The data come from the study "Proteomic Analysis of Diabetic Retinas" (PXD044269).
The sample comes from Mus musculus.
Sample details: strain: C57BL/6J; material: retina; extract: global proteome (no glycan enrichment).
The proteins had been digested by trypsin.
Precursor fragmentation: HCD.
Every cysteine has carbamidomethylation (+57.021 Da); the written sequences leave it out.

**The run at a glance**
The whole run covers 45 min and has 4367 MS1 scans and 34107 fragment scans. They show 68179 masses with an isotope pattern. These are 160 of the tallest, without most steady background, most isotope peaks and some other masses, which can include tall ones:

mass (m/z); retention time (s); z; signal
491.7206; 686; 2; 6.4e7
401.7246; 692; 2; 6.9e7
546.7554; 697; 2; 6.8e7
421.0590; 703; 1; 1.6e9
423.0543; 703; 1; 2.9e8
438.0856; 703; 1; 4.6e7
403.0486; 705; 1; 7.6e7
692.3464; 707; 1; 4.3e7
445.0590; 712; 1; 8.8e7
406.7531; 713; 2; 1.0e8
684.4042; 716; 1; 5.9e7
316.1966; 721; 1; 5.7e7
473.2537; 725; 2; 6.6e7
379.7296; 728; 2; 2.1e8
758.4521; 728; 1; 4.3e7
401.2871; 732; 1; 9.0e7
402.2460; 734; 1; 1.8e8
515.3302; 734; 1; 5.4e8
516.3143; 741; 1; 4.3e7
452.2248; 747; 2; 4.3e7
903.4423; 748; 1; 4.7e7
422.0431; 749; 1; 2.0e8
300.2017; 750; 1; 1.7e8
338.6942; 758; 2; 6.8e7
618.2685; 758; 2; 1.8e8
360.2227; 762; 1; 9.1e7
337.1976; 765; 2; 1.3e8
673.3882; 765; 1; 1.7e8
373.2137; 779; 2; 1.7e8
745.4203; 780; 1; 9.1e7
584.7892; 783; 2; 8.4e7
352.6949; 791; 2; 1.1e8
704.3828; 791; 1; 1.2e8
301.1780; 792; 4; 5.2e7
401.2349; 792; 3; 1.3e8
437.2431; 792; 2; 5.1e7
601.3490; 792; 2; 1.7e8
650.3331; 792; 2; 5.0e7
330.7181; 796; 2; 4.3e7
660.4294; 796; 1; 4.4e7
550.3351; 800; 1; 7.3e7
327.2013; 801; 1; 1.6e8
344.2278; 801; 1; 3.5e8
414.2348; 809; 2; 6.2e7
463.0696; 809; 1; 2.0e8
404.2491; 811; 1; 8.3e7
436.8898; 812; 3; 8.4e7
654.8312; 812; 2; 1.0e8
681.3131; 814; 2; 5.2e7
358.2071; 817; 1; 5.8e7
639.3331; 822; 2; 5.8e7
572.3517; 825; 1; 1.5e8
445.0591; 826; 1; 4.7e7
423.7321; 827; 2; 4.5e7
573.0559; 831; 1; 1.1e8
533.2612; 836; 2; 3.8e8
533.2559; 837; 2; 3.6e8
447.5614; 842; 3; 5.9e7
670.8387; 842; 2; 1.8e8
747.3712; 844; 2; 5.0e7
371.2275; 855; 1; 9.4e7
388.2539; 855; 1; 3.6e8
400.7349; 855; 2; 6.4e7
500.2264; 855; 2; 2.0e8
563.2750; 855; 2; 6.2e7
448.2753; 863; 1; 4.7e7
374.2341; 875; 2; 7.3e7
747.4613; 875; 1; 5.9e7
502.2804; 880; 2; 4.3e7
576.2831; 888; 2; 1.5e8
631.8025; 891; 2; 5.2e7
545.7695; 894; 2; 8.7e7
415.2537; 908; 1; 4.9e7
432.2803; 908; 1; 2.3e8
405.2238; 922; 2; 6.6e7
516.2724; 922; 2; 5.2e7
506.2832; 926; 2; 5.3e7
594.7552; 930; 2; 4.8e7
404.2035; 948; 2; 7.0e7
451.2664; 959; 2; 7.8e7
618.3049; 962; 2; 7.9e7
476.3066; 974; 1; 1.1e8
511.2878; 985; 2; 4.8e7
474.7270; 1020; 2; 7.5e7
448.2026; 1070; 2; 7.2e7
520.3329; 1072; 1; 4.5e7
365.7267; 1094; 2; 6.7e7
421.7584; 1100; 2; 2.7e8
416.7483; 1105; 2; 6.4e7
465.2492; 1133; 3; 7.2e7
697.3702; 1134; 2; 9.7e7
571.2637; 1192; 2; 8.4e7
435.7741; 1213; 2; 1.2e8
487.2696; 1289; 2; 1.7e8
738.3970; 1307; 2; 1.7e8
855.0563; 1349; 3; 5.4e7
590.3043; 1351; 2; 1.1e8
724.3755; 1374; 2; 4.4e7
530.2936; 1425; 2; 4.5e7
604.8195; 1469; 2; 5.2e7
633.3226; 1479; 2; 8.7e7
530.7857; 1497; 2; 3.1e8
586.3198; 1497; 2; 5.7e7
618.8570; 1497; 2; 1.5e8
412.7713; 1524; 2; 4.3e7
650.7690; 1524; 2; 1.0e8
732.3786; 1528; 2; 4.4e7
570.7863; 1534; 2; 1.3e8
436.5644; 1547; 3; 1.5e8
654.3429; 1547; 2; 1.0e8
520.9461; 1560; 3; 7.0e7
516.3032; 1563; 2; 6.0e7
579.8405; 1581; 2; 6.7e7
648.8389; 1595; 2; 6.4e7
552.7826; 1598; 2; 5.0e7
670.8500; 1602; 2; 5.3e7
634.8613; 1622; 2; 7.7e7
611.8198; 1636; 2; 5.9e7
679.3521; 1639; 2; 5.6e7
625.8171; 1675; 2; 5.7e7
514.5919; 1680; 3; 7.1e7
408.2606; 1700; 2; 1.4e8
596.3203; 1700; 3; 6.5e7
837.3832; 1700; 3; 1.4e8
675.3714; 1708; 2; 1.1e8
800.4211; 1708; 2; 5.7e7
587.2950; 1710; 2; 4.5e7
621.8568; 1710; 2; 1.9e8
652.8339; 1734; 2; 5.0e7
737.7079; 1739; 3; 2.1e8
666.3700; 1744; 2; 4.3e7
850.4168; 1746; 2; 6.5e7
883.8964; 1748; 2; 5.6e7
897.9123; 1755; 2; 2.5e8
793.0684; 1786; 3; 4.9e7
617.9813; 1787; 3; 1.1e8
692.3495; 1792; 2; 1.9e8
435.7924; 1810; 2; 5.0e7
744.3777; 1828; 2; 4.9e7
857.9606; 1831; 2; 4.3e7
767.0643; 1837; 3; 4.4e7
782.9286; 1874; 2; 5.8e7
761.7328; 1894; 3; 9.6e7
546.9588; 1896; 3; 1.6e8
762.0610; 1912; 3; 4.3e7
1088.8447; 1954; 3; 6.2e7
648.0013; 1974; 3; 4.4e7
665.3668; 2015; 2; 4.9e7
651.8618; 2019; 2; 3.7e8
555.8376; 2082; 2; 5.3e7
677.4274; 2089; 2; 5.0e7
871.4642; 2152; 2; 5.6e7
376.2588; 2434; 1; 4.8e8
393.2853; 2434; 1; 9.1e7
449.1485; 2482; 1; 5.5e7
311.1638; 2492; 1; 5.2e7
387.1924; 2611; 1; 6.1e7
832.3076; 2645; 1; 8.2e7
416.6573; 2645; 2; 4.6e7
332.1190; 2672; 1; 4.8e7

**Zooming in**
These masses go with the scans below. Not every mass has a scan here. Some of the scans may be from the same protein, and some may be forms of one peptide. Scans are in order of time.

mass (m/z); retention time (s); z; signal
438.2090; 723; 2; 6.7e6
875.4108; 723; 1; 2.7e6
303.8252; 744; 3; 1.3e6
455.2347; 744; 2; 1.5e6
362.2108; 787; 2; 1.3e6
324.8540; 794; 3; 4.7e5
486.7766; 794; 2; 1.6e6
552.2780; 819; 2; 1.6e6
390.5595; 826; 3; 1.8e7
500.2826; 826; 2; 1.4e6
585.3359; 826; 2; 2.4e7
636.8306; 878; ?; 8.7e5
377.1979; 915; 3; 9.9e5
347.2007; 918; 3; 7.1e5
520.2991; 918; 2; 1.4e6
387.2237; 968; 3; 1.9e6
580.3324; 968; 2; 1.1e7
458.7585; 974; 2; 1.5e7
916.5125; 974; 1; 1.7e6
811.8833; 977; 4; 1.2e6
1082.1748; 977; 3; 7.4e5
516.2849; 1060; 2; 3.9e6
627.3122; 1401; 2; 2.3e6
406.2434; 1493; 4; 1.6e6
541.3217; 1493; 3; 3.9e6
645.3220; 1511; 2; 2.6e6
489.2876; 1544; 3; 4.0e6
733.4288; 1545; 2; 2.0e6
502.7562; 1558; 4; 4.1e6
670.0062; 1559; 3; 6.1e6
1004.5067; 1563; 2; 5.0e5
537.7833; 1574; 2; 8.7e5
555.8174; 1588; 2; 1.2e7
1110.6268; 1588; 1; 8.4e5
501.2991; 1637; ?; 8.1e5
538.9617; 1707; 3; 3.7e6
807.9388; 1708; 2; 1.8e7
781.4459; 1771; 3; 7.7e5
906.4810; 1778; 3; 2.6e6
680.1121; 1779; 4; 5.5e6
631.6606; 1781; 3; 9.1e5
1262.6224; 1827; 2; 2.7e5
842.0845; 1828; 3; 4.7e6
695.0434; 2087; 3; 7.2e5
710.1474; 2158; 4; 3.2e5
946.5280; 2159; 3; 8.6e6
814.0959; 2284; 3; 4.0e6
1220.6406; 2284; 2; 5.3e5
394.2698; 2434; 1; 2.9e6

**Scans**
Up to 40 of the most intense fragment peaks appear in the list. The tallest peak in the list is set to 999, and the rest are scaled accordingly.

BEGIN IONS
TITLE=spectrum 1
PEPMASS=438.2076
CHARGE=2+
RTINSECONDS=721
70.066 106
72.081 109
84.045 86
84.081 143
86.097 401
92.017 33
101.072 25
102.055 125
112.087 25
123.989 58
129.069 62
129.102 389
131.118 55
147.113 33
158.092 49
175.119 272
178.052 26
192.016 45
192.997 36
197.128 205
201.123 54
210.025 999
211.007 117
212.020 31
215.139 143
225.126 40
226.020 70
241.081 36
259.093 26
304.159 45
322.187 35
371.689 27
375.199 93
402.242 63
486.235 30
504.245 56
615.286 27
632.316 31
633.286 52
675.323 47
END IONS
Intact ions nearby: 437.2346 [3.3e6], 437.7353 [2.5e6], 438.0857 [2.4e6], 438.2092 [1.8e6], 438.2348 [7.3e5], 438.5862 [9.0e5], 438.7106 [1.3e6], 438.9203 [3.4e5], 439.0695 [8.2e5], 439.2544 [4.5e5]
Shortlist:
1. EIEEAER (confidence 0.95)
2. EELEEAR (confidence 0.05)
More than one sequence is compatible with the scan.
Source protein: Filensin (Bfsp1, A2AMT1) (or a close relative)
Peak annotations for the first candidate:
84.045: imm(E-H2O)
86.097: imm(L/I)
102.055: a1
112.087: imm(R-NH3)
158.092: y1-NH3
175.119: y1
215.139: a2
225.126: b2-H2O
304.159: y2
375.199: y3
486.235: y4-H2O
504.245: y4
633.286: y5

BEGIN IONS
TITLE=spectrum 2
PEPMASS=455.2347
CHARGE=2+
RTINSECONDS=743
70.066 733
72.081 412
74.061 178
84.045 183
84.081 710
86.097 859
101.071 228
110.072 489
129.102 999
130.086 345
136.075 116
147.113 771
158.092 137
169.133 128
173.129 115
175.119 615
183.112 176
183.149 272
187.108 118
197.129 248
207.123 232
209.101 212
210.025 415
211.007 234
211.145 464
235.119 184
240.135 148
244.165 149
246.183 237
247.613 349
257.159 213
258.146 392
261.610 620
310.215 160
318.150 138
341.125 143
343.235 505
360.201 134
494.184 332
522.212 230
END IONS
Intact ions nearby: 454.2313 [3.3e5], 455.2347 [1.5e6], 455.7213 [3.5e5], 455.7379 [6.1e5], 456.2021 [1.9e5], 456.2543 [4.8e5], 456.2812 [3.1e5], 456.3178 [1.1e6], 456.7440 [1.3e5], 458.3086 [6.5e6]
Shortlist: none found

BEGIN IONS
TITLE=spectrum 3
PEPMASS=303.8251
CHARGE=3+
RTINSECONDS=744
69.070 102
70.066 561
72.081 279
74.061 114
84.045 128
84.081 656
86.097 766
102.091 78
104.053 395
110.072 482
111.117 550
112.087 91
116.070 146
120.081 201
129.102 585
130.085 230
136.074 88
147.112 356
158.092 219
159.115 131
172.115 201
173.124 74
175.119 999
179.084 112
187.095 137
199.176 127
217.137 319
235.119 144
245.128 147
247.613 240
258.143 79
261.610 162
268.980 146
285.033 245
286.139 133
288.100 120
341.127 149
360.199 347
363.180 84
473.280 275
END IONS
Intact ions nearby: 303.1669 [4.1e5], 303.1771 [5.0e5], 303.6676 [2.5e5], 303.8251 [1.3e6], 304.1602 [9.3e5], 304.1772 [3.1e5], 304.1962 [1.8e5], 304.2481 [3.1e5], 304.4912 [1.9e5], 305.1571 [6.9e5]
Shortlist: unidentified

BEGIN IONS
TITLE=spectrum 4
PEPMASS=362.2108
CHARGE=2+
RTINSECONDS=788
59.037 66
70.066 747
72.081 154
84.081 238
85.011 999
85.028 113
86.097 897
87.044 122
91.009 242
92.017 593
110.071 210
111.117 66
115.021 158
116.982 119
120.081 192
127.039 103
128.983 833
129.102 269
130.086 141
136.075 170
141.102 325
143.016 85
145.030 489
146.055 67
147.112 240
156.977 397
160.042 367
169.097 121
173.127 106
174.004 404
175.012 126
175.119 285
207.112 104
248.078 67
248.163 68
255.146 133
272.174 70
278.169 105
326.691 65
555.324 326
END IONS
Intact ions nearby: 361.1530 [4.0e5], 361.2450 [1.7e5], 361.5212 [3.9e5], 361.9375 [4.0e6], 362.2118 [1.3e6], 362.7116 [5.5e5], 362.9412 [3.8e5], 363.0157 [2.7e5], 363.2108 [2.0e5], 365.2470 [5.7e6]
Shortlist:
1. APPSVPR (confidence 0.95)
Source protein: a variant or close relative of Dynamin-3 (Dnm3, Q8BZ98)
Peak annotations:
70.066: imm(P)
72.081: imm(V)
141.102: a2
169.097: b2
175.119: y1
255.146: y2-NH3
272.174: y2
278.169: y5^2+
326.691: y6^2+
555.324: y5

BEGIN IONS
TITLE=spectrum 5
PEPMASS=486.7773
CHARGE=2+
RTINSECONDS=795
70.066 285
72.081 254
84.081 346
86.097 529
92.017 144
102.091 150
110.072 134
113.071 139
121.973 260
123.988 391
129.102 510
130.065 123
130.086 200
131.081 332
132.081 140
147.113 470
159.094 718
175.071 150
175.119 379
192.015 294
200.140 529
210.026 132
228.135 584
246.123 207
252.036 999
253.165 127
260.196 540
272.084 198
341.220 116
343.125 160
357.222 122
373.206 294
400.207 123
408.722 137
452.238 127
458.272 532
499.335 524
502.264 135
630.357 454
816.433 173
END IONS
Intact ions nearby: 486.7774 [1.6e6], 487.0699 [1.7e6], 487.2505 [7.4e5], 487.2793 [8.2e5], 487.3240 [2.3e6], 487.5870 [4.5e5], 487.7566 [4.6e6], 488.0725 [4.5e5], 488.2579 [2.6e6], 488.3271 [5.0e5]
Shortlist:
1. RTSIAAPEK (confidence 0.99)
Source protein: POU domain, class 4, transcription factor 1 (Pou4f1, P17208) (or a close relative)
Peak annotations:
70.066: imm(P)
84.081: imm(K-NH3)
86.097: imm(L/I)
129.102: y1-H2O
130.086: y1-NH3
147.113: y1
373.206: y3
400.207: y8-NH3^2+
408.722: y8^2+
458.272: b4
816.433: y8

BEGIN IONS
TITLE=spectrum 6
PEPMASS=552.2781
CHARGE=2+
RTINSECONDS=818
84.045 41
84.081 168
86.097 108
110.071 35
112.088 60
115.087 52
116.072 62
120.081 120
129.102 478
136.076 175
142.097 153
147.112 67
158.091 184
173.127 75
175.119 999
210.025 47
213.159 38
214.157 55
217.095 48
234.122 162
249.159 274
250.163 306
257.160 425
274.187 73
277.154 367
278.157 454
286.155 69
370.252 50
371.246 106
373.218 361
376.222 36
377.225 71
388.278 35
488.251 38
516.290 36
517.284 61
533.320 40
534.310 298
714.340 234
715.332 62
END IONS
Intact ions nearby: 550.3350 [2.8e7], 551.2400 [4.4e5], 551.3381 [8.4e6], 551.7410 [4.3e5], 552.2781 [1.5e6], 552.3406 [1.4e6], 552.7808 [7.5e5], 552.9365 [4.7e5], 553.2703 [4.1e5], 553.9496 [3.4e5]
Shortlist:
1. NFKPEDPTR (confidence 0.50)
2. something unlisted (confidence 0.50)
Source protein: Dynamin-3 (Dnm3, Q8BZ98), if the peptide is right
Peak annotations:
84.045: imm(E-H2O)
84.081: imm(K-NH3)
112.088: imm(R-NH3)
120.081: imm(F)
158.091: y1-NH3
175.119: y1
234.122: a2
373.218: y3
488.251: y4
714.340: y6

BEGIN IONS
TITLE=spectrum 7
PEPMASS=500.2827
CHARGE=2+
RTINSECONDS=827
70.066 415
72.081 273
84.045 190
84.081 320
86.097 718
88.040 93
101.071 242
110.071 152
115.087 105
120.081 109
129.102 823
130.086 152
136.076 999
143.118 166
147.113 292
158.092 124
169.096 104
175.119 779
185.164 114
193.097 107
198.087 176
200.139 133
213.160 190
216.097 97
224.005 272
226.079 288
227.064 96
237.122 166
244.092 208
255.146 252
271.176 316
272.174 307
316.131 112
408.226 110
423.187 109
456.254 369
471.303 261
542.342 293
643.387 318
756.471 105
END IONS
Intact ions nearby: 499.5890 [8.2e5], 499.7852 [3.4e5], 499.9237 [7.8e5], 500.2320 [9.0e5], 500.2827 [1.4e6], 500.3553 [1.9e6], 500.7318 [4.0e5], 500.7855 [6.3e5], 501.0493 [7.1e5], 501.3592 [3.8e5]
Shortlist:
1. QDITAAKPR (confidence 0.99)
Source protein: Filensin (Bfsp1, A2AMT1)
Peak annotations:
70.066: imm(P)
84.045: imm(Q-NH3)
84.081: imm(K-NH3)
86.097: imm(L/I)
88.040: imm(D)
101.071: a1
158.092: y1-NH3
175.119: y1
200.139: internal AK
216.097: a2
226.079: b2-H2O
227.064: b2-NH3
244.092: b2
255.146: y2-NH3
271.176: internal AAK
272.174: y2
471.303: y4
542.342: y5
643.387: y6
756.471: y7

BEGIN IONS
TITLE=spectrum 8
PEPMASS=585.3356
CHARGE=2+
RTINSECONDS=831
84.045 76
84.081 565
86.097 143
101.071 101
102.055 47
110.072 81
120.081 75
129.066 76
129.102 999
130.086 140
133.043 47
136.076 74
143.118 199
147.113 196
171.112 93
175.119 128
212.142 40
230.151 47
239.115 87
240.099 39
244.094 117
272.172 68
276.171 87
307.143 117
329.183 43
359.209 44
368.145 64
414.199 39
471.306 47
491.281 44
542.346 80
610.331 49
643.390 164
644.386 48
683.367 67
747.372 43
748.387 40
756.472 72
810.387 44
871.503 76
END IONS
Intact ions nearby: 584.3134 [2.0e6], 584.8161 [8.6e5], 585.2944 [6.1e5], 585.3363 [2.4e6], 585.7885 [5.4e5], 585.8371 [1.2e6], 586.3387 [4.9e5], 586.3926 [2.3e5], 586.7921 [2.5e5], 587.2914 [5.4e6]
Compared with scan 7, the neutral mass is about 170.11 Da heavier. The two peak together, so the shorter may have broken off the longer in the ion source. Recurring here: that scan's y1, y2, y4, y5, y6 and y7. Moved by the same mass: that scan's b2 to 414.199 (b4 here).
Shortlist:
1. AVQDITAAKPR (confidence 0.99)
Source protein: Filensin (Bfsp1, A2AMT1)
Peak annotations:
84.045: imm(Q-NH3)
84.081: imm(K-NH3)
86.097: imm(L/I)
101.071: imm(Q)
143.118: a2
171.112: b2
175.119: y1
272.172: y2
414.199: b4
471.306: y4
491.281: y9-H2O^2+
542.346: y5
610.331: b6-H2O
643.390: y6
756.472: y7
871.503: y8

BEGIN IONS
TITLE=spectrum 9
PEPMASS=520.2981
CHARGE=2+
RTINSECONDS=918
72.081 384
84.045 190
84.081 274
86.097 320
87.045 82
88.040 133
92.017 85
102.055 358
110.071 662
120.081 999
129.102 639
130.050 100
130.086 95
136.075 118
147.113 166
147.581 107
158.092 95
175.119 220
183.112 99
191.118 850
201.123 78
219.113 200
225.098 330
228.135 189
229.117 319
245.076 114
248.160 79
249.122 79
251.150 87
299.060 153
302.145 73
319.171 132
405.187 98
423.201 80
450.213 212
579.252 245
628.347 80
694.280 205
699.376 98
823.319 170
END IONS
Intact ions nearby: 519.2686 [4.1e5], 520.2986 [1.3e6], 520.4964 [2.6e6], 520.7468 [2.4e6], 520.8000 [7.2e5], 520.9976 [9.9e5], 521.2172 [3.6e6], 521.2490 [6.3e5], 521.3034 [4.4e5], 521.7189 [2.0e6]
Shortlist:
1. GAVLAAVSSHK (confidence 0.90)
Source protein: Peripheral plasma membrane protein CASK (Cask, O70589)
Peak annotations:
72.081: imm(V)
84.081: imm(K-NH3)
86.097: imm(L/I)
110.071: imm(H)
129.102: y1-H2O
130.086: y1-NH3
147.113: y1
228.135: b3
628.347: y6
699.376: y7

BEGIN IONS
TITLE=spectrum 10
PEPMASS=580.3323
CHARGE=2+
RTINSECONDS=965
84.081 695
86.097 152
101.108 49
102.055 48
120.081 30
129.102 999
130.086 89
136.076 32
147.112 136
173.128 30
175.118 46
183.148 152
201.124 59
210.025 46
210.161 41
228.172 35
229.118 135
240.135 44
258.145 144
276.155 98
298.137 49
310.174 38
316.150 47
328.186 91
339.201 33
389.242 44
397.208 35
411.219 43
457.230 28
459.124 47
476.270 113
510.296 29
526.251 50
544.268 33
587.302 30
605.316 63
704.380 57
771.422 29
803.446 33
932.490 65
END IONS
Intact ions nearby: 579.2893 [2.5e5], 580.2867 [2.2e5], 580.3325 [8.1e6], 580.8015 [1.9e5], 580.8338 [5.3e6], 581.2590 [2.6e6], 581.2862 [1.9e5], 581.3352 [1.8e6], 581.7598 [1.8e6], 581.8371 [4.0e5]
Shortlist:
1. KVEVVESIEK (confidence 0.99)
Source protein: Filensin (Bfsp1, A2AMT1)
Peak annotations:
84.081: imm(K-NH3)
86.097: imm(L/I)
101.108: a1
102.055: imm(E)
129.102: y1-H2O
130.086: y1-NH3
147.112: y1
210.161: b2-H2O
228.172: b2
258.145: y2-H2O
276.155: y2
298.137: internal VES-H2O
310.174: internal VEV-H2O
316.150: internal VES
328.186: internal VEV
339.201: b3-H2O
389.242: y3
457.230: internal EVVE
476.270: y4
587.302: y5-H2O
605.316: y5
704.380: y6
771.422: b7
803.446: y7
932.490: y8

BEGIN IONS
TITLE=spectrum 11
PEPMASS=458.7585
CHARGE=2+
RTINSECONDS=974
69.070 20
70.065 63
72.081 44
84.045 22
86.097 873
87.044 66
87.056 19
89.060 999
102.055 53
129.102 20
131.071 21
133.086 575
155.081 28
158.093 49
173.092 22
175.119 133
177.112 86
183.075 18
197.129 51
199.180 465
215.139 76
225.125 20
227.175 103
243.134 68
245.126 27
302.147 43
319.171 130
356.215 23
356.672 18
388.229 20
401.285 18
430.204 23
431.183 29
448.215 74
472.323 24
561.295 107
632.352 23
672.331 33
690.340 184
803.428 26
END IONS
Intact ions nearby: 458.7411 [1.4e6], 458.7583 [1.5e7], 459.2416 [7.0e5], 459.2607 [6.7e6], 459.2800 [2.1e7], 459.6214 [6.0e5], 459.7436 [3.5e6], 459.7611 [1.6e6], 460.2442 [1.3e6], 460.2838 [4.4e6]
Shortlist:
1. IIEIEGSR (confidence 0.99)
Source protein: Filensin (Bfsp1, A2AMT1)
Peak annotations:
84.045: imm(E-H2O)
86.097: imm(L/I)
102.055: imm(E)
158.093: y1-NH3
175.119: y1
199.180: a2
215.139: internal IE-CO
225.125: internal IE-H2O
227.175: b2
243.134: internal IE
245.126: y2-NH3
302.147: y3-NH3
319.171: y3
356.215: b3
430.204: y4-H2O
431.183: y4-NH3
448.215: y4
561.295: y5
672.331: y6-H2O
690.340: y6
803.428: y7

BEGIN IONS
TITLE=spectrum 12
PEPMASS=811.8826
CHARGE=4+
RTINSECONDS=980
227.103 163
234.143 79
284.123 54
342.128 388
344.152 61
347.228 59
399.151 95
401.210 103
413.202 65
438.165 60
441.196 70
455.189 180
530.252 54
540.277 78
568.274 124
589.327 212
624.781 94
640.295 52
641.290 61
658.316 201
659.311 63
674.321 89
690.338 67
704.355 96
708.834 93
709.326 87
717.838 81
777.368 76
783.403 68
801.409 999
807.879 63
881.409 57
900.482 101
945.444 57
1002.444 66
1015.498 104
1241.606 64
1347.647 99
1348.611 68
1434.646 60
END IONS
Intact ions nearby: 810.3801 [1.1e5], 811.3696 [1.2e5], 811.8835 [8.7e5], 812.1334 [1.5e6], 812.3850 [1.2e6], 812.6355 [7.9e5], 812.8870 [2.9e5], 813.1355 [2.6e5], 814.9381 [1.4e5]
Shortlist:
1. KAEGGSQPGAGGGHGVSPTQEGGPEDVPDGGQISK (confidence 0.90)
Source protein: Filensin (Bfsp1, A2AMT1)
Peak annotations:
227.103: internal PE
234.143: y2
284.123: internal GPE
342.128: internal PED
347.228: y3
399.151: internal GPED
401.210: y8^2+
441.196: internal PEDV
455.189: internal PDGGQ
530.252: b6
568.274: internal PDGGQI
589.327: y6
624.781: b15^2+
640.295: b7-H2O
641.290: b7-NH3
658.316: b7
674.321: b16^2+
704.355: y7
708.834: b17-H2O^2+
709.326: b17-NH3^2+
717.838: b17^2+
783.403: y8-H2O
801.409: y8
807.879: b19-H2O^2+
900.482: y9
945.444: b21^2+
1002.444: b23^2+
1015.498: y10
1241.606: y12
1347.647: b16
1348.611: b30-NH3^2+
1434.646: b17

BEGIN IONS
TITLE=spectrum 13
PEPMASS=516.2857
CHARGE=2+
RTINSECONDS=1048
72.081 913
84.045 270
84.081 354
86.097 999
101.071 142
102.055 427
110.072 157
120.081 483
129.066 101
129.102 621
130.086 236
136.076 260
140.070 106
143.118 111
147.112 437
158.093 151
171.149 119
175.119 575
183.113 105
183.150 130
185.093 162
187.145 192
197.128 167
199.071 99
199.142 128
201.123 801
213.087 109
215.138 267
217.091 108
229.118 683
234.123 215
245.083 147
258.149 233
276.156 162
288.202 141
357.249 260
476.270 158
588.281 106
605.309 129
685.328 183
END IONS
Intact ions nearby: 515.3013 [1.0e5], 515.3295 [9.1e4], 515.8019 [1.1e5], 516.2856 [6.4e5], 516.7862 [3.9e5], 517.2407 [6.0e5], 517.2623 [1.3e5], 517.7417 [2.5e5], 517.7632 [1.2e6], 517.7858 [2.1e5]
Relative to scan 10, the neutral mass is about 128.09 Da lighter. Recurring here: that scan's y1, y2, y4 and y5.
Shortlist:
1. VEVVESIEK (confidence 0.99)
Source protein: Filensin (Bfsp1, A2AMT1)
Peak annotations:
72.081: imm(V)
84.045: imm(E-H2O)
84.081: imm(K-NH3)
86.097: imm(L/I)
102.055: imm(E)
129.102: y1-H2O
130.086: y1-NH3
147.112: y1
171.149: internal VV-CO
199.142: internal VV
201.123: a2
229.118: b2
276.156: y2
476.270: y4
588.281: y5-NH3
605.309: y5

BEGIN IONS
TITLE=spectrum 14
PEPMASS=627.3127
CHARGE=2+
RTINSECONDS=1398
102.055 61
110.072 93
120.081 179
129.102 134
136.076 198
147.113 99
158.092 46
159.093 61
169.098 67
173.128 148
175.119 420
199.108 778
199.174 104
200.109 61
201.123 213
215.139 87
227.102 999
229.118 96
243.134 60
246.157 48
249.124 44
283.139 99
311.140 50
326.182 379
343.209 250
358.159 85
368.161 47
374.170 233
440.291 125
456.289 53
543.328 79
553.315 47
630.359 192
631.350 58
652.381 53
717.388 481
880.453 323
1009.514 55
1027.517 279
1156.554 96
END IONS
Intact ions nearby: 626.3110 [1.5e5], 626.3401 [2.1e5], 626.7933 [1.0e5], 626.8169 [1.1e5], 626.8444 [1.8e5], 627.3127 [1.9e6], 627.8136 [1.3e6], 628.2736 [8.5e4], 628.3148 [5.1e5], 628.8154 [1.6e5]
Shortlist:
1. PEFYSSSIPAR (confidence 0.99)
Source protein: Filensin (Bfsp1, A2AMT1)
Peak annotations:
102.055: imm(E)
120.081: imm(F)
136.076: imm(Y)
158.092: y1-NH3
169.098: internal PA
173.128: internal SI-CO
175.119: y1
199.108: a2
200.109: a2 iso1
201.123: internal SI
227.102: b2
246.157: y2
311.140: internal FY
326.182: y3-NH3
343.209: y3
374.170: b3
456.289: y4
543.328: y5
630.359: y6
717.388: y7
880.453: y8
1009.514: y9-H2O
1027.517: y9
1156.554: y10

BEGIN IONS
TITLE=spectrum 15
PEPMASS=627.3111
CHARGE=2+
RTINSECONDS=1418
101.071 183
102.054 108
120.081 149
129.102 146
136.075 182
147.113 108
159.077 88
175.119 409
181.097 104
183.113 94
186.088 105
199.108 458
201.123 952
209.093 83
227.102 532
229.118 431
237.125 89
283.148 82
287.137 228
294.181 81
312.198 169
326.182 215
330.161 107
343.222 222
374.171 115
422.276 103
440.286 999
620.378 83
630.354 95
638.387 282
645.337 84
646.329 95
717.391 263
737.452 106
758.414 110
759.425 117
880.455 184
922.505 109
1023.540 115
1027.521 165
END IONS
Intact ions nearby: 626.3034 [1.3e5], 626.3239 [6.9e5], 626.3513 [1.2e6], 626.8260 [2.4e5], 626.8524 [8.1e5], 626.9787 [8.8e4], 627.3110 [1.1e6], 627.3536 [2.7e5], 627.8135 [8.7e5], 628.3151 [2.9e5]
The same precursor as scan 14 and at about the same time. Shared peaks include scan 14's b2, b3, y1, y6, y7, y8 and y9.
Shortlist:
1. PEFYSSSIPAR (confidence 0.99)
Source protein: Filensin (Bfsp1, A2AMT1)
Peak annotations:
102.054: imm(E)
120.081: imm(F)
136.075: imm(Y)
175.119: y1
199.108: a2
209.093: b2-H2O
227.102: b2
326.182: y3-NH3
374.171: b3
630.354: y6
717.391: y7
880.455: y8
1027.521: y9

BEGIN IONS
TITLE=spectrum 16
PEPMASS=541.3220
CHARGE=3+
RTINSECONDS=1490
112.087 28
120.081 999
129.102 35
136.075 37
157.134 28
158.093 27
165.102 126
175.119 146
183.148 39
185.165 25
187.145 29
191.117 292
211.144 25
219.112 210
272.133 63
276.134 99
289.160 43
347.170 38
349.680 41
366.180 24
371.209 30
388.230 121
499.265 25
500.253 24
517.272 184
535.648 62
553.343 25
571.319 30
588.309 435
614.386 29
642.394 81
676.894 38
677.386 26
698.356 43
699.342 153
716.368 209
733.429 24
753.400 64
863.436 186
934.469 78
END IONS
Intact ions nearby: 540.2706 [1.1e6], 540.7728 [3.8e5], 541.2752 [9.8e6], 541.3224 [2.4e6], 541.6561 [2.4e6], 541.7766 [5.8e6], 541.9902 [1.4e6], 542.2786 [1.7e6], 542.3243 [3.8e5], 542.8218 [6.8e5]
Shortlist:
1. RLTISAPLPRPTSGR (confidence 0.90)
Source protein: Dynamin-3 (Dnm3, Q8BZ98)
Peak annotations:
112.087: imm(R-NH3)
158.093: y1-NH3
175.119: y1
499.265: y5-H2O
517.272: y5
535.648: precursor-NH3^3+
553.343: b10^2+
642.394: b6
733.429: y14^2+
753.400: y7-NH3
Likely interfering peptide: FAFQAEVNR/2 at m/z 541.28, with b2 219.112, y2 289.160, b3 366.180, y3 388.230, y5 588.309, y6 716.368, y7 863.436, y8 934.469

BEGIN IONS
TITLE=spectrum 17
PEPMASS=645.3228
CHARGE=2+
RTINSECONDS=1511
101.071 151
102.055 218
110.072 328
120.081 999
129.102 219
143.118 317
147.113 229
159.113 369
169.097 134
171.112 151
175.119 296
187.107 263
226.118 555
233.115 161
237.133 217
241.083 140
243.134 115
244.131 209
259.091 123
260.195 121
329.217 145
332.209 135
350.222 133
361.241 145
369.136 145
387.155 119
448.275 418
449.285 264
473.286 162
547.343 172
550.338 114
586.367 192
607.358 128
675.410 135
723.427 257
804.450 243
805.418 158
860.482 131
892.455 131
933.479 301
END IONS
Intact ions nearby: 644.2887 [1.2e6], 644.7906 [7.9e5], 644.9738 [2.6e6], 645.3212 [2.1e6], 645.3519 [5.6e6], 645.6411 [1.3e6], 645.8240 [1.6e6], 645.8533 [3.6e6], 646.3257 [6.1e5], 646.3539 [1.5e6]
Shortlist:
1. HVLVTGESSFVD (confidence 0.99)
Source protein: Filensin (Bfsp1, A2AMT1)
Peak annotations:
102.055: imm(E)
110.072: imm(H)
120.081: imm(F)
233.115: y2
237.133: b2
332.209: b3-H2O
350.222: b3
449.285: b4
550.338: b5
607.358: b6
805.418: b8-H2O
892.455: b9-H2O

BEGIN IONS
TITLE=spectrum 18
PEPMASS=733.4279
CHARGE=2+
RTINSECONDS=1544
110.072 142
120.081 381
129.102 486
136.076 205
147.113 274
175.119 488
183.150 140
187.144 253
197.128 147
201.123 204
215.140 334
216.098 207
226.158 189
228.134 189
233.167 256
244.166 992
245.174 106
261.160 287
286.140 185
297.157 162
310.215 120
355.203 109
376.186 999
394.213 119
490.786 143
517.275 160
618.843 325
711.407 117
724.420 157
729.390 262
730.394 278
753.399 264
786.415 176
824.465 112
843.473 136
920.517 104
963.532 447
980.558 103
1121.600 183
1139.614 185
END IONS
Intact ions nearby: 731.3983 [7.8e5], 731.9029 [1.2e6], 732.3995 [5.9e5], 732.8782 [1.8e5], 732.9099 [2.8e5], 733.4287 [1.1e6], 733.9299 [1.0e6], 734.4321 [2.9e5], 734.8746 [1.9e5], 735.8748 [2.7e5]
Shortlist:
1. LTISAPLPRPTSGR (confidence 0.90)
Source protein: Dynamin-3 (Dnm3, Q8BZ98)
Peak annotations:
175.119: y1
187.144: a2
197.128: b2-H2O
215.140: b2
286.140: internal PTS
310.215: b3-H2O
490.786: y9^2+
517.275: y5
724.420: precursor-H2O^2+
753.399: y7-NH3
963.532: y9-NH3
980.558: y9
1121.600: y11-NH3

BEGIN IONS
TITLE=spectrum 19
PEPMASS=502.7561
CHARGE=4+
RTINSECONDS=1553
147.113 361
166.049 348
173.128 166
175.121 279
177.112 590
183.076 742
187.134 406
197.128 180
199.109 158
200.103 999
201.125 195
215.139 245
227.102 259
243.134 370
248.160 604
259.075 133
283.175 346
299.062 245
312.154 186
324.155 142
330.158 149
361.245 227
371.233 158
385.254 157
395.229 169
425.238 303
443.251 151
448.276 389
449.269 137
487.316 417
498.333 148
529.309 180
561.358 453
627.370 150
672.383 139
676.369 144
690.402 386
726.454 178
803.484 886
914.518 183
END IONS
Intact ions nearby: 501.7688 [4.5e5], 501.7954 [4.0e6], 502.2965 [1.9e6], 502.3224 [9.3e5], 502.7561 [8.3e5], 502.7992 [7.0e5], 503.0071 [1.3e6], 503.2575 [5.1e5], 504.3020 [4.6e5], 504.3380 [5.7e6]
Shortlist:
1. VSGHKEPEPEPPTDLFTK (confidence 0.60)
2. something unlisted (confidence 0.40)
Source protein: Filensin (Bfsp1, A2AMT1), if the peptide is right
Peak annotations:
147.113: y1
248.160: y2
395.229: y3
Likely interfering peptide: AQLELSLTK/2 at m/z 501.79, with b2 200.103, y3 361.245, y4 448.276, y5 561.358, y6 690.402, y7 803.484

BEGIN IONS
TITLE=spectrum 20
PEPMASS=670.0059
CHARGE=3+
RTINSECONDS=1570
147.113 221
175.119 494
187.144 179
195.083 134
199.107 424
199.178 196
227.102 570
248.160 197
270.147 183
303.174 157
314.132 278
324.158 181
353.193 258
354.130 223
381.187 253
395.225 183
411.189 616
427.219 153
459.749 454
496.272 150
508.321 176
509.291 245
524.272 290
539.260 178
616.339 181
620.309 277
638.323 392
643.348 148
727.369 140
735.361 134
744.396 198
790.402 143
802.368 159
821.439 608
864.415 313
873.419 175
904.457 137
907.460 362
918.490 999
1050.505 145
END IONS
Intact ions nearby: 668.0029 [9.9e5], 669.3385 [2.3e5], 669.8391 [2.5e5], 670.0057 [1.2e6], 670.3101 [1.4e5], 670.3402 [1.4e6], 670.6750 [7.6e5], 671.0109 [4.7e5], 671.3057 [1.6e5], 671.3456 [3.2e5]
Shortlist:
1. VSGHKEPEPEPPTDLFTK (confidence 0.99)
Source protein: Filensin (Bfsp1, A2AMT1)
Peak annotations:
147.113: y1
199.107: internal PT
227.102: internal EP
248.160: y2
314.132: internal PTD
324.158: internal PEP
353.193: a4
381.187: b4
395.225: y3
411.189: internal PPTD
427.219: internal PTDL
459.749: y8^2+
524.272: y9^2+
620.309: b6-H2O
638.323: b6
821.439: y7
864.415: b8
918.490: y8

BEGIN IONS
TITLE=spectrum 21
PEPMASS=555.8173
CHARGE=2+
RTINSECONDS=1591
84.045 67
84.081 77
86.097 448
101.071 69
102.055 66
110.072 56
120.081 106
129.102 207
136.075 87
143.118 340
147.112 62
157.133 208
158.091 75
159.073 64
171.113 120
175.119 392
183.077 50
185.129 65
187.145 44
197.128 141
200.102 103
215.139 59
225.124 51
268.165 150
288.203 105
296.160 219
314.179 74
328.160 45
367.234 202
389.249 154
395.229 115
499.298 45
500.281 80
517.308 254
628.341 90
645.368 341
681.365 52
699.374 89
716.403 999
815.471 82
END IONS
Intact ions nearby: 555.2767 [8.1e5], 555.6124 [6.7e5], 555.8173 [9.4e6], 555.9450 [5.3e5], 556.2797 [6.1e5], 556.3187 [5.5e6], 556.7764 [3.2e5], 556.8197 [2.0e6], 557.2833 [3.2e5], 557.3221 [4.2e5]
Shortlist:
1. (pyro)-QLAVAQQTLR (confidence 0.99)
Source protein: Filensin (Bfsp1, A2AMT1)
Peak annotations:
84.045: a1
86.097: imm(L/I)
101.071: imm(Q)
143.118: internal AV-CO
157.133: internal LA-CO
158.091: y1-NH3
171.113: internal AV
175.119: y1
185.129: internal LA
187.145: internal TL-CO
197.128: a2
200.102: internal AQ
215.139: internal TL
225.124: b2
268.165: a3
288.203: y2
296.160: b3
314.179: y5-H2O^2+
328.160: internal AQQ
367.234: a4
389.249: y3
395.229: b4
499.298: y4-H2O
500.281: y4-NH3
517.308: y4
628.341: y5-NH3
645.368: y5
699.374: y6-NH3
716.403: y6
815.471: y7

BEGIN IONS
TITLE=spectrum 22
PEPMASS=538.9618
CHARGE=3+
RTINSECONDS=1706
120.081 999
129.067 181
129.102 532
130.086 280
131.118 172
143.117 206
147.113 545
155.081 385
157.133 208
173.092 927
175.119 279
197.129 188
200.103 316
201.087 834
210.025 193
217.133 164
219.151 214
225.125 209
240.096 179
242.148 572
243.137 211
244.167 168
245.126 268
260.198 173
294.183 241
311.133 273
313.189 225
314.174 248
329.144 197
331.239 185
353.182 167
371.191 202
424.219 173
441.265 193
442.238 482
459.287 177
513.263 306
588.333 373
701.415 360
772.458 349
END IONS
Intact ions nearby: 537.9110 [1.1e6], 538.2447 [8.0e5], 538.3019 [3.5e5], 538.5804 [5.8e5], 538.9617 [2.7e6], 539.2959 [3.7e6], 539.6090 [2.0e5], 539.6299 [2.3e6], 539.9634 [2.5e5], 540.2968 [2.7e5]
Shortlist:
1. AELQAQTTALEQAIK (confidence 0.99)
Source protein: Filensin (Bfsp1, A2AMT1)
Peak annotations:
129.102: y1-H2O
130.086: y1-NH3
147.113: y1
173.092: a2
200.103: internal QA
201.087: b2
242.148: internal LQ
260.198: y2
311.133: internal EQA-H2O
313.189: internal LQA
314.174: b3
329.144: internal EQA
331.239: y3
353.182: internal ELQ-H2O
371.191: internal ELQ
424.219: b4-H2O
442.238: b4
459.287: y4
513.263: b5
588.333: y5
701.415: y6
772.458: y7

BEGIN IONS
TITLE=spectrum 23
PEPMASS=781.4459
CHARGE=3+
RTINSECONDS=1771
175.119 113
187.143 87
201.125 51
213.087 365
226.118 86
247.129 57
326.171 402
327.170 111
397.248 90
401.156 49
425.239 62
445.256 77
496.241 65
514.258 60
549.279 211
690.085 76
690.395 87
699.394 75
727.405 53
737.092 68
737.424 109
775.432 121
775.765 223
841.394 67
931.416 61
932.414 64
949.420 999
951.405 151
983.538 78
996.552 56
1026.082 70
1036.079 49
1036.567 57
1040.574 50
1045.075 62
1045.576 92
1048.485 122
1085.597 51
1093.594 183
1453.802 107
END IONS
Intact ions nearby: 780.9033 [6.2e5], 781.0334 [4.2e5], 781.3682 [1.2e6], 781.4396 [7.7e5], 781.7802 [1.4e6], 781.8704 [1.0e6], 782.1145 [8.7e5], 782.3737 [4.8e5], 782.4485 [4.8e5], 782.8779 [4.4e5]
Shortlist:
1. RPPPSPTRPTIIRPLESSLLD (confidence 0.90)
Source protein: Dynamin-3 (Dnm3, Q8BZ98)
Peak annotations:
247.129: y2
445.256: b8^2+
727.405: y13^2+
775.432: precursor-H2O^3+
775.765: precursor-NH3^3+
983.538: b18-NH3^2+
996.552: y18^2+
1036.079: y19-H2O^2+
1036.567: y19-NH3^2+
1045.075: y19^2+
1045.576: y19^2+ iso1
1093.594: y20^2+
1453.802: y13

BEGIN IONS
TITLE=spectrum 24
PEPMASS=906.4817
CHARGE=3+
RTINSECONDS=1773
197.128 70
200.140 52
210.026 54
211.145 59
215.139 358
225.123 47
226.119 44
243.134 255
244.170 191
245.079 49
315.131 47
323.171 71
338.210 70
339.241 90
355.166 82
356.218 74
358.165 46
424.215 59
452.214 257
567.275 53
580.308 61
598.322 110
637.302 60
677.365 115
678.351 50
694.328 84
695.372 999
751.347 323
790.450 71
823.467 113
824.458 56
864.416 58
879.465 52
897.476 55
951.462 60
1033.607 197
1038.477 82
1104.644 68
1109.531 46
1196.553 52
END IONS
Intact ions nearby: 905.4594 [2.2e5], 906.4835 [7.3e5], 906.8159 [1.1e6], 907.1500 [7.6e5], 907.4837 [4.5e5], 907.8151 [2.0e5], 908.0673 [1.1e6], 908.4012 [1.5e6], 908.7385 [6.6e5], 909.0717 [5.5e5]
Shortlist:
1. EIIAQDKVEETLEDAPLKPPQEPK (confidence 0.90)
Source protein: Filensin (Bfsp1, A2AMT1)
Peak annotations:
211.145: internal PL
215.139: a2
225.123: b2-H2O
226.119: internal PQ
243.134: b2
244.170: y2
245.079: internal ED
315.131: internal AQD
323.171: internal PPQ
338.210: b3-H2O
339.241: internal PLK
356.218: b3
452.214: internal PPQE
580.308: y5-H2O
598.322: y5
677.365: y6-H2O
678.351: y6-NH3
695.372: y6
823.467: y7
1033.607: y9
1104.644: y10

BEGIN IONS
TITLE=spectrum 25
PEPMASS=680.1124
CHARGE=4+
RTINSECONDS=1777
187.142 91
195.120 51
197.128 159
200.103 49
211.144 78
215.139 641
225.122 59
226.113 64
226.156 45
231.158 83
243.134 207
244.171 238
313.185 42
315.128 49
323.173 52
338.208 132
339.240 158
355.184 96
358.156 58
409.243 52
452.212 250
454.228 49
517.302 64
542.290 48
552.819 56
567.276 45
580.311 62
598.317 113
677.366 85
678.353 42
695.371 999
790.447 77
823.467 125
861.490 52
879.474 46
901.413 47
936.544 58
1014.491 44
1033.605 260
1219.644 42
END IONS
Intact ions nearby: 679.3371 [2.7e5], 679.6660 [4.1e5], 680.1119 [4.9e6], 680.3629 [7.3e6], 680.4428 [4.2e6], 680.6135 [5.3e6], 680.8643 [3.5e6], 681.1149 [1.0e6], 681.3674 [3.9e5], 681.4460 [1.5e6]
Same neutral mass as scan 24, at another charge and at about the same time. Shared peaks include that scan's b2, y5, y6, y7 and y9.
Shortlist:
1. EIIAQDKVEETLEDAPLKPPQEPK (confidence 0.90)
Source protein: Filensin (Bfsp1, A2AMT1)
Peak annotations:
200.103: internal AQ
211.144: internal PL
215.139: a2
225.122: b2-H2O
226.156: y2-H2O
243.134: b2
313.185: internal IAQ
315.128: internal AQD
338.208: b3-H2O
339.240: internal PLK
409.243: b4-H2O
452.212: internal PPQE
517.302: y9^2+
552.819: y10^2+
580.311: y5-H2O
598.317: y5
677.366: y6-H2O
678.353: y6-NH3
695.371: y6
823.467: y7
936.544: y8
1033.605: y9
1219.644: y11

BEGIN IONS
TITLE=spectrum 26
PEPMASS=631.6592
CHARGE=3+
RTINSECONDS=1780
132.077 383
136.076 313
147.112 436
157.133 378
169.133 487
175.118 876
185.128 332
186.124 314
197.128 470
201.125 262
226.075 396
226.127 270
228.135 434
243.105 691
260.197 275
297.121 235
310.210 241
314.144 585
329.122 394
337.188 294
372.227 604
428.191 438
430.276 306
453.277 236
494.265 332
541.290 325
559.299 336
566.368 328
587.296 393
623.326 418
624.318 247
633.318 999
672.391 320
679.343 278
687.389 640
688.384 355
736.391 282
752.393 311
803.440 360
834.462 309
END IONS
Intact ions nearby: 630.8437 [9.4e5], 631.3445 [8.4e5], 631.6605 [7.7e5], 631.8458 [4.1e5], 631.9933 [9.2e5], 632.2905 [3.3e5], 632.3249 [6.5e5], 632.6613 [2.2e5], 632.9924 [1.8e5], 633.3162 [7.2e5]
Shortlist:
1. AGKPVICATQMLESM(ox)IK (confidence 0.90)
Source protein: Pyruvate kinase PKM (Pkm, P52480)
Peak annotations:
147.112: y1
260.197: y2
337.188: b4-NH3
453.277: b5
494.265: y4
566.368: b6
672.391: y6-CH4SO
736.391: y6

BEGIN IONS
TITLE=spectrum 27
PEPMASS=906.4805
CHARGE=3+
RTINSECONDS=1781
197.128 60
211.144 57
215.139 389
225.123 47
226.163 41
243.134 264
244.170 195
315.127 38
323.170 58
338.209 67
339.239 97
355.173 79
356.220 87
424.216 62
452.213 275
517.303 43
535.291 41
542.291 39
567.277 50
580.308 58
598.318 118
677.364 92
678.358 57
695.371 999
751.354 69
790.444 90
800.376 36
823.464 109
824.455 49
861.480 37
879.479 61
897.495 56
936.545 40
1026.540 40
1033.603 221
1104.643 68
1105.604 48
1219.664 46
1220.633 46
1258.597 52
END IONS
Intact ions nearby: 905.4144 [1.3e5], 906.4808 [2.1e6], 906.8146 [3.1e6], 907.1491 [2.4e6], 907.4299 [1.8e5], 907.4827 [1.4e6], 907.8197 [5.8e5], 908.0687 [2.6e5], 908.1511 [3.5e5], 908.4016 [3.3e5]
Same neutral mass as scan 25, in a different charge state and at about the same time. Recurring here: scan 25's b2, y5, y6, y7, y8, y9, y9^2+ and y11.
Shortlist:
1. EIIAQDKVEETLEDAPLKPPQEPK (confidence 0.99)
Source protein: Filensin (Bfsp1, A2AMT1)
Peak annotations:
211.144: internal PL
215.139: a2
225.123: b2-H2O
243.134: b2
315.127: internal AQD
323.170: internal PPQ
338.209: b3-H2O
339.239: internal PLK
356.220: b3
452.213: internal PPQE
517.303: y9^2+
580.308: y5-H2O
598.318: y5
677.364: y6-H2O
695.371: y6
823.464: y7
879.479: b8-H2O
897.495: b8
936.545: y8
1026.540: b9
1033.603: y9
1104.643: y10
1219.664: y11

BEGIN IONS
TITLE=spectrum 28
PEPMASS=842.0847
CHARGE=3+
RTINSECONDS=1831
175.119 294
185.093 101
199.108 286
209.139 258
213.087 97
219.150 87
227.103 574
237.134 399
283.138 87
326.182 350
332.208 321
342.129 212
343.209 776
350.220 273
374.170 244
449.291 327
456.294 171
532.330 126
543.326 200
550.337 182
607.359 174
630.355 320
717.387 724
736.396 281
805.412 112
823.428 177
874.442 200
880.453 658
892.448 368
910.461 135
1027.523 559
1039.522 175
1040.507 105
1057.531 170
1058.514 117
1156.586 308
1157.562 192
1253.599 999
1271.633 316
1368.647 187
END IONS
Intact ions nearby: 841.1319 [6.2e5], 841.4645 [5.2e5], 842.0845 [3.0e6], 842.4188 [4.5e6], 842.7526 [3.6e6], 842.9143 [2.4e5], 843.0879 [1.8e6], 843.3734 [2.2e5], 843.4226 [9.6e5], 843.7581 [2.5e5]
Compared with scan 17, this peptide measures about 1234.60 Da heavier. Recurring here: scan 17's b2, b3, b4, b5 and b6.
Shortlist:
1. HVLVTGESSFVDPEFYSSSIPAR (confidence 0.99)
Source protein: Filensin (Bfsp1, A2AMT1)
Peak annotations:
175.119: y1
185.093: internal DP-CO
199.108: internal PE-CO
209.139: a2
213.087: internal DP
227.103: internal PE
237.134: b2
326.182: y3-NH3
332.208: b3-H2O
342.129: internal DPE
343.209: y3
350.220: b3
374.170: internal PEF
449.291: b4
456.294: y4
532.330: b5-H2O
543.326: y5
550.337: b5
607.359: b6
630.355: y6
717.387: y7
736.396: b7
805.412: b8-H2O
823.428: b8
880.453: y8
892.448: b9-H2O
910.461: b9
1027.523: y9
1039.522: b10-H2O
1057.531: b10
1156.586: b11
1253.599: y11
1271.633: b12
1368.647: y12

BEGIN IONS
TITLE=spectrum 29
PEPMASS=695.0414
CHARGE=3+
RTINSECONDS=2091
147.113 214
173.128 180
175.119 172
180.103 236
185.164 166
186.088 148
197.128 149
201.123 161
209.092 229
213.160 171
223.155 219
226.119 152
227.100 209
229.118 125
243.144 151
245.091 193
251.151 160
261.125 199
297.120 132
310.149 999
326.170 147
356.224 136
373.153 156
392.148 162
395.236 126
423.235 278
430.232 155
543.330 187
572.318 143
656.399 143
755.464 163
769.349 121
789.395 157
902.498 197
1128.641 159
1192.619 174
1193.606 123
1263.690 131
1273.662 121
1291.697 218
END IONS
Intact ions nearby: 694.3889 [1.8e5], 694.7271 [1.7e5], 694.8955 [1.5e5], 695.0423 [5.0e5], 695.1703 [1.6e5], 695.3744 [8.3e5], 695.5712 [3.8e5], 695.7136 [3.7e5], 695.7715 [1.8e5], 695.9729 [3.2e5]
Shortlist:
1. NKLQGQLLSIEHEVEAFK (confidence 0.60)
2. something unlisted (confidence 0.40)
Source protein: Dynamin-3 (Dnm3, Q8BZ98), if the peptide is right
Peak annotations:
147.113: y1
226.119: b2-NH3
243.144: b2
356.224: b3

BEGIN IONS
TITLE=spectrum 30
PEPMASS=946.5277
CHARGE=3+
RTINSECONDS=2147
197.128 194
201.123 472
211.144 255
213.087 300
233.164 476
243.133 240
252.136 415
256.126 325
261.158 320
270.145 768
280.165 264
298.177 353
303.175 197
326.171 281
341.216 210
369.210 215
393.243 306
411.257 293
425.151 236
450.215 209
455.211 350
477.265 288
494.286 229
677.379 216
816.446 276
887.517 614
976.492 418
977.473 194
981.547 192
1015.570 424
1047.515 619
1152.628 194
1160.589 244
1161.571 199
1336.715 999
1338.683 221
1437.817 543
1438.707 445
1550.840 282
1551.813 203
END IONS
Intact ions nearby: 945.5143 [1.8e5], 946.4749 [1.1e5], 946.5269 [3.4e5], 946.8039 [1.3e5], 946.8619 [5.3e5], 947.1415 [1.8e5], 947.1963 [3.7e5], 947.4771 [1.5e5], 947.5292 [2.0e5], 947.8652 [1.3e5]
Shortlist:
1. LSSVFIETPISLITPSHGAPLSLGSSVK (confidence 0.90)
Source protein: Filensin (Bfsp1, A2AMT1)
Peak annotations:
201.123: b2
270.145: b3-H2O
280.165: internal PIS-H2O
298.177: internal PIS
369.210: b4-H2O
411.257: internal PISL
477.265: y5
677.379: y7
887.517: y9
1015.570: y11
1152.628: y12
1336.715: y14
1550.840: y16

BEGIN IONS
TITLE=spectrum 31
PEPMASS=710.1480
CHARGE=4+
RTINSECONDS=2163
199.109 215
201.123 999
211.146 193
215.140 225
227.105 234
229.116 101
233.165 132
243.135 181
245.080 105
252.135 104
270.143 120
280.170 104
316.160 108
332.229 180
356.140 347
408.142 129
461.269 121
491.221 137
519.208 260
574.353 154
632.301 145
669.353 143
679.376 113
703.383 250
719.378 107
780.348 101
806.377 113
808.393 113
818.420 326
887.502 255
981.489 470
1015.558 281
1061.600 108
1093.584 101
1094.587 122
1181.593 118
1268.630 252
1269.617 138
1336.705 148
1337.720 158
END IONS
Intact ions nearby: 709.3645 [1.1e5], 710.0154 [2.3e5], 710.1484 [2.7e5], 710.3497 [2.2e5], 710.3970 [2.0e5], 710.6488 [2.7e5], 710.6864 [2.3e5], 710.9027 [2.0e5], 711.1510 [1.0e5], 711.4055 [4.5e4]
The same neutral mass as scan 30, at another charge and at about the same time. Recurring here: that scan's b2, y11 and y14.
Shortlist:
1. LSSVFIETPISLITPSHGAPLSLGSSVK (confidence 0.60)
2. something unlisted (confidence 0.40)
Source protein: Filensin (Bfsp1, A2AMT1), if the peptide is right
Peak annotations:
201.123: b2
270.143: b3-H2O
719.378: y15^2+
1015.558: y11
1336.705: y14

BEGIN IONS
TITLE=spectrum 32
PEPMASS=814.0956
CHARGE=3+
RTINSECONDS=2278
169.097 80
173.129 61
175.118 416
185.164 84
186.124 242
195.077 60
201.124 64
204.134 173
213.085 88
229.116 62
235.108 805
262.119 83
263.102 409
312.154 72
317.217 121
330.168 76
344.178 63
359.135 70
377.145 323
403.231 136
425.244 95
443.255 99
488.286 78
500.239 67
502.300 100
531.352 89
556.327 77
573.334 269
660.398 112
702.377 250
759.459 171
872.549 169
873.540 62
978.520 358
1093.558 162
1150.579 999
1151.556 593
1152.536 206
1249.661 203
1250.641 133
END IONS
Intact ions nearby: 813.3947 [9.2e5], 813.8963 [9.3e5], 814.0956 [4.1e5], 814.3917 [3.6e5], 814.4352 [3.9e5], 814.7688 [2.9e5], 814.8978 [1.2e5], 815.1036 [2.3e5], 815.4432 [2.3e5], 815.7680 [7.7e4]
Shortlist:
1. ISTESIQTYEETSVIVETLIGK (confidence 0.90)
Source protein: Filensin (Bfsp1, A2AMT1)
Peak annotations:
173.129: a2
186.124: y2-H2O
201.124: b2
204.134: y2
317.217: y3
500.239: b5-H2O
531.352: y5
660.398: y6
759.459: y7
872.549: y8
1152.536: b10
Likely interfering peptide: DFNVGDYIEAVLDR/2 at m/z 813.39, with y1 175.118, b2 263.102, b3 377.145, y3 403.231, y4 502.300, y5 573.334, y6 702.377, y8 978.520, y9 1093.558, y10 1150.579

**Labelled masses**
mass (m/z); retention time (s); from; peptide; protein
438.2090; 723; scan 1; EIEEAER; Bfsp1 (or a close relative)
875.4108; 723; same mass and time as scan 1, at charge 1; EIEEAER; Bfsp1 (or a close relative)
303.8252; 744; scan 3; unknown; -
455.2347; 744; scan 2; unknown; -
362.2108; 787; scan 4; APPSVPR; a variant or close relative of Dnm3
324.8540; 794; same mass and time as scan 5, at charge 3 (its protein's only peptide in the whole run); RTSIAAPEK; Pou4f1 (or a close relative) (rests on one peptide)
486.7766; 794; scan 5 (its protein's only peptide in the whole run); RTSIAAPEK; Pou4f1 (or a close relative) (rests on one peptide)
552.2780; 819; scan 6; NFKPEDPTR (uncertain); Dnm3, if the peptide is right
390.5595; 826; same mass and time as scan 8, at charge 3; AVQDITAAKPR; Bfsp1
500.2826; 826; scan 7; QDITAAKPR; Bfsp1
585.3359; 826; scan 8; AVQDITAAKPR; Bfsp1
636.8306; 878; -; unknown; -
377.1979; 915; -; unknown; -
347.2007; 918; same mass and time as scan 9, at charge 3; GAVLAAVSSHK; Cask
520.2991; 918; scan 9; GAVLAAVSSHK; Cask
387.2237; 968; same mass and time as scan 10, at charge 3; KVEVVESIEK; Bfsp1
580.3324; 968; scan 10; KVEVVESIEK; Bfsp1
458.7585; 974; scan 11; IIEIEGSR; Bfsp1
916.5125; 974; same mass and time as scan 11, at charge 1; IIEIEGSR; Bfsp1
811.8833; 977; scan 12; KAEGGSQPGAGGGHGVSPTQEGGPEDVPDGGQISK; Bfsp1
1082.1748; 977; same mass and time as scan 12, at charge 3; KAEGGSQPGAGGGHGVSPTQEGGPEDVPDGGQISK; Bfsp1
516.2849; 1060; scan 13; VEVVESIEK; Bfsp1
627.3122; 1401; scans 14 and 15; PEFYSSSIPAR; Bfsp1
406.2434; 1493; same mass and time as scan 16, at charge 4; RLTISAPLPRPTSGR; Dnm3
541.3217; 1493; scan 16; RLTISAPLPRPTSGR; Dnm3
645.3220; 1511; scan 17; HVLVTGESSFVD; Bfsp1
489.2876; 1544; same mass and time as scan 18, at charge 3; LTISAPLPRPTSGR; Dnm3
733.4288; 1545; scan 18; LTISAPLPRPTSGR; Dnm3
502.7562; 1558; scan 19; VSGHKEPEPEPPTDLFTK (uncertain); Bfsp1, if the peptide is right
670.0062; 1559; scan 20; VSGHKEPEPEPPTDLFTK; Bfsp1
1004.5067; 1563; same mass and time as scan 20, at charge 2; VSGHKEPEPEPPTDLFTK; Bfsp1
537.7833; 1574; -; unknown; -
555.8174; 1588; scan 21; (pyro)-QLAVAQQTLR; Bfsp1
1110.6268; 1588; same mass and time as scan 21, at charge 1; (pyro)-QLAVAQQTLR; Bfsp1
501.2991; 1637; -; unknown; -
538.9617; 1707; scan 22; AELQAQTTALEQAIK; Bfsp1
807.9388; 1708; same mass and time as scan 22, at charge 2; AELQAQTTALEQAIK; Bfsp1
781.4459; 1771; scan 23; RPPPSPTRPTIIRPLESSLLD; Dnm3
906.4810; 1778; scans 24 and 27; EIIAQDKVEETLEDAPLKPPQEPK; Bfsp1
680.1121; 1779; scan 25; EIIAQDKVEETLEDAPLKPPQEPK; Bfsp1
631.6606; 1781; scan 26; AGKPVICATQMLESM(ox)IK; Pkm
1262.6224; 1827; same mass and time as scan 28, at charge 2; HVLVTGESSFVDPEFYSSSIPAR; Bfsp1
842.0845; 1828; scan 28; HVLVTGESSFVDPEFYSSSIPAR; Bfsp1
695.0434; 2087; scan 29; NKLQGQLLSIEHEVEAFK (uncertain); Dnm3, if the peptide is right
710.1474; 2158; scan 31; LSSVFIETPISLITPSHGAPLSLGSSVK (uncertain); Bfsp1, if the peptide is right
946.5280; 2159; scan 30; LSSVFIETPISLITPSHGAPLSLGSSVK; Bfsp1
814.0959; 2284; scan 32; ISTESIQTYEETSVIVETLIGK; Bfsp1
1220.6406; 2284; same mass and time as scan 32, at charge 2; ISTESIQTYEETSVIVETLIGK; Bfsp1
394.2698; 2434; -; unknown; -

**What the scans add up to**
- Scans 1, 7, 8, 10, 11, 12, 13, 14, 15, 17, 20, 21, 22, 24, 25, 27, 28, 30 and 32: 16 peptides of Filensin (Bfsp1, A2AMT1). These scans cover residues 238-252, 275-281, 292-301, 310-345, 350-360, 373-396, 403-437, 450-467, 470-492 and 621-652 of its 669 residues. 1 of the peptides could also come from a close relative. Scans 19 and 31 may belong here too.
- Scans 4, 16, 18 and 23: 4 peptides of Dynamin-3 (Dnm3, Q8BZ98) or of its close relatives. Scans 6 and 29 may belong here too.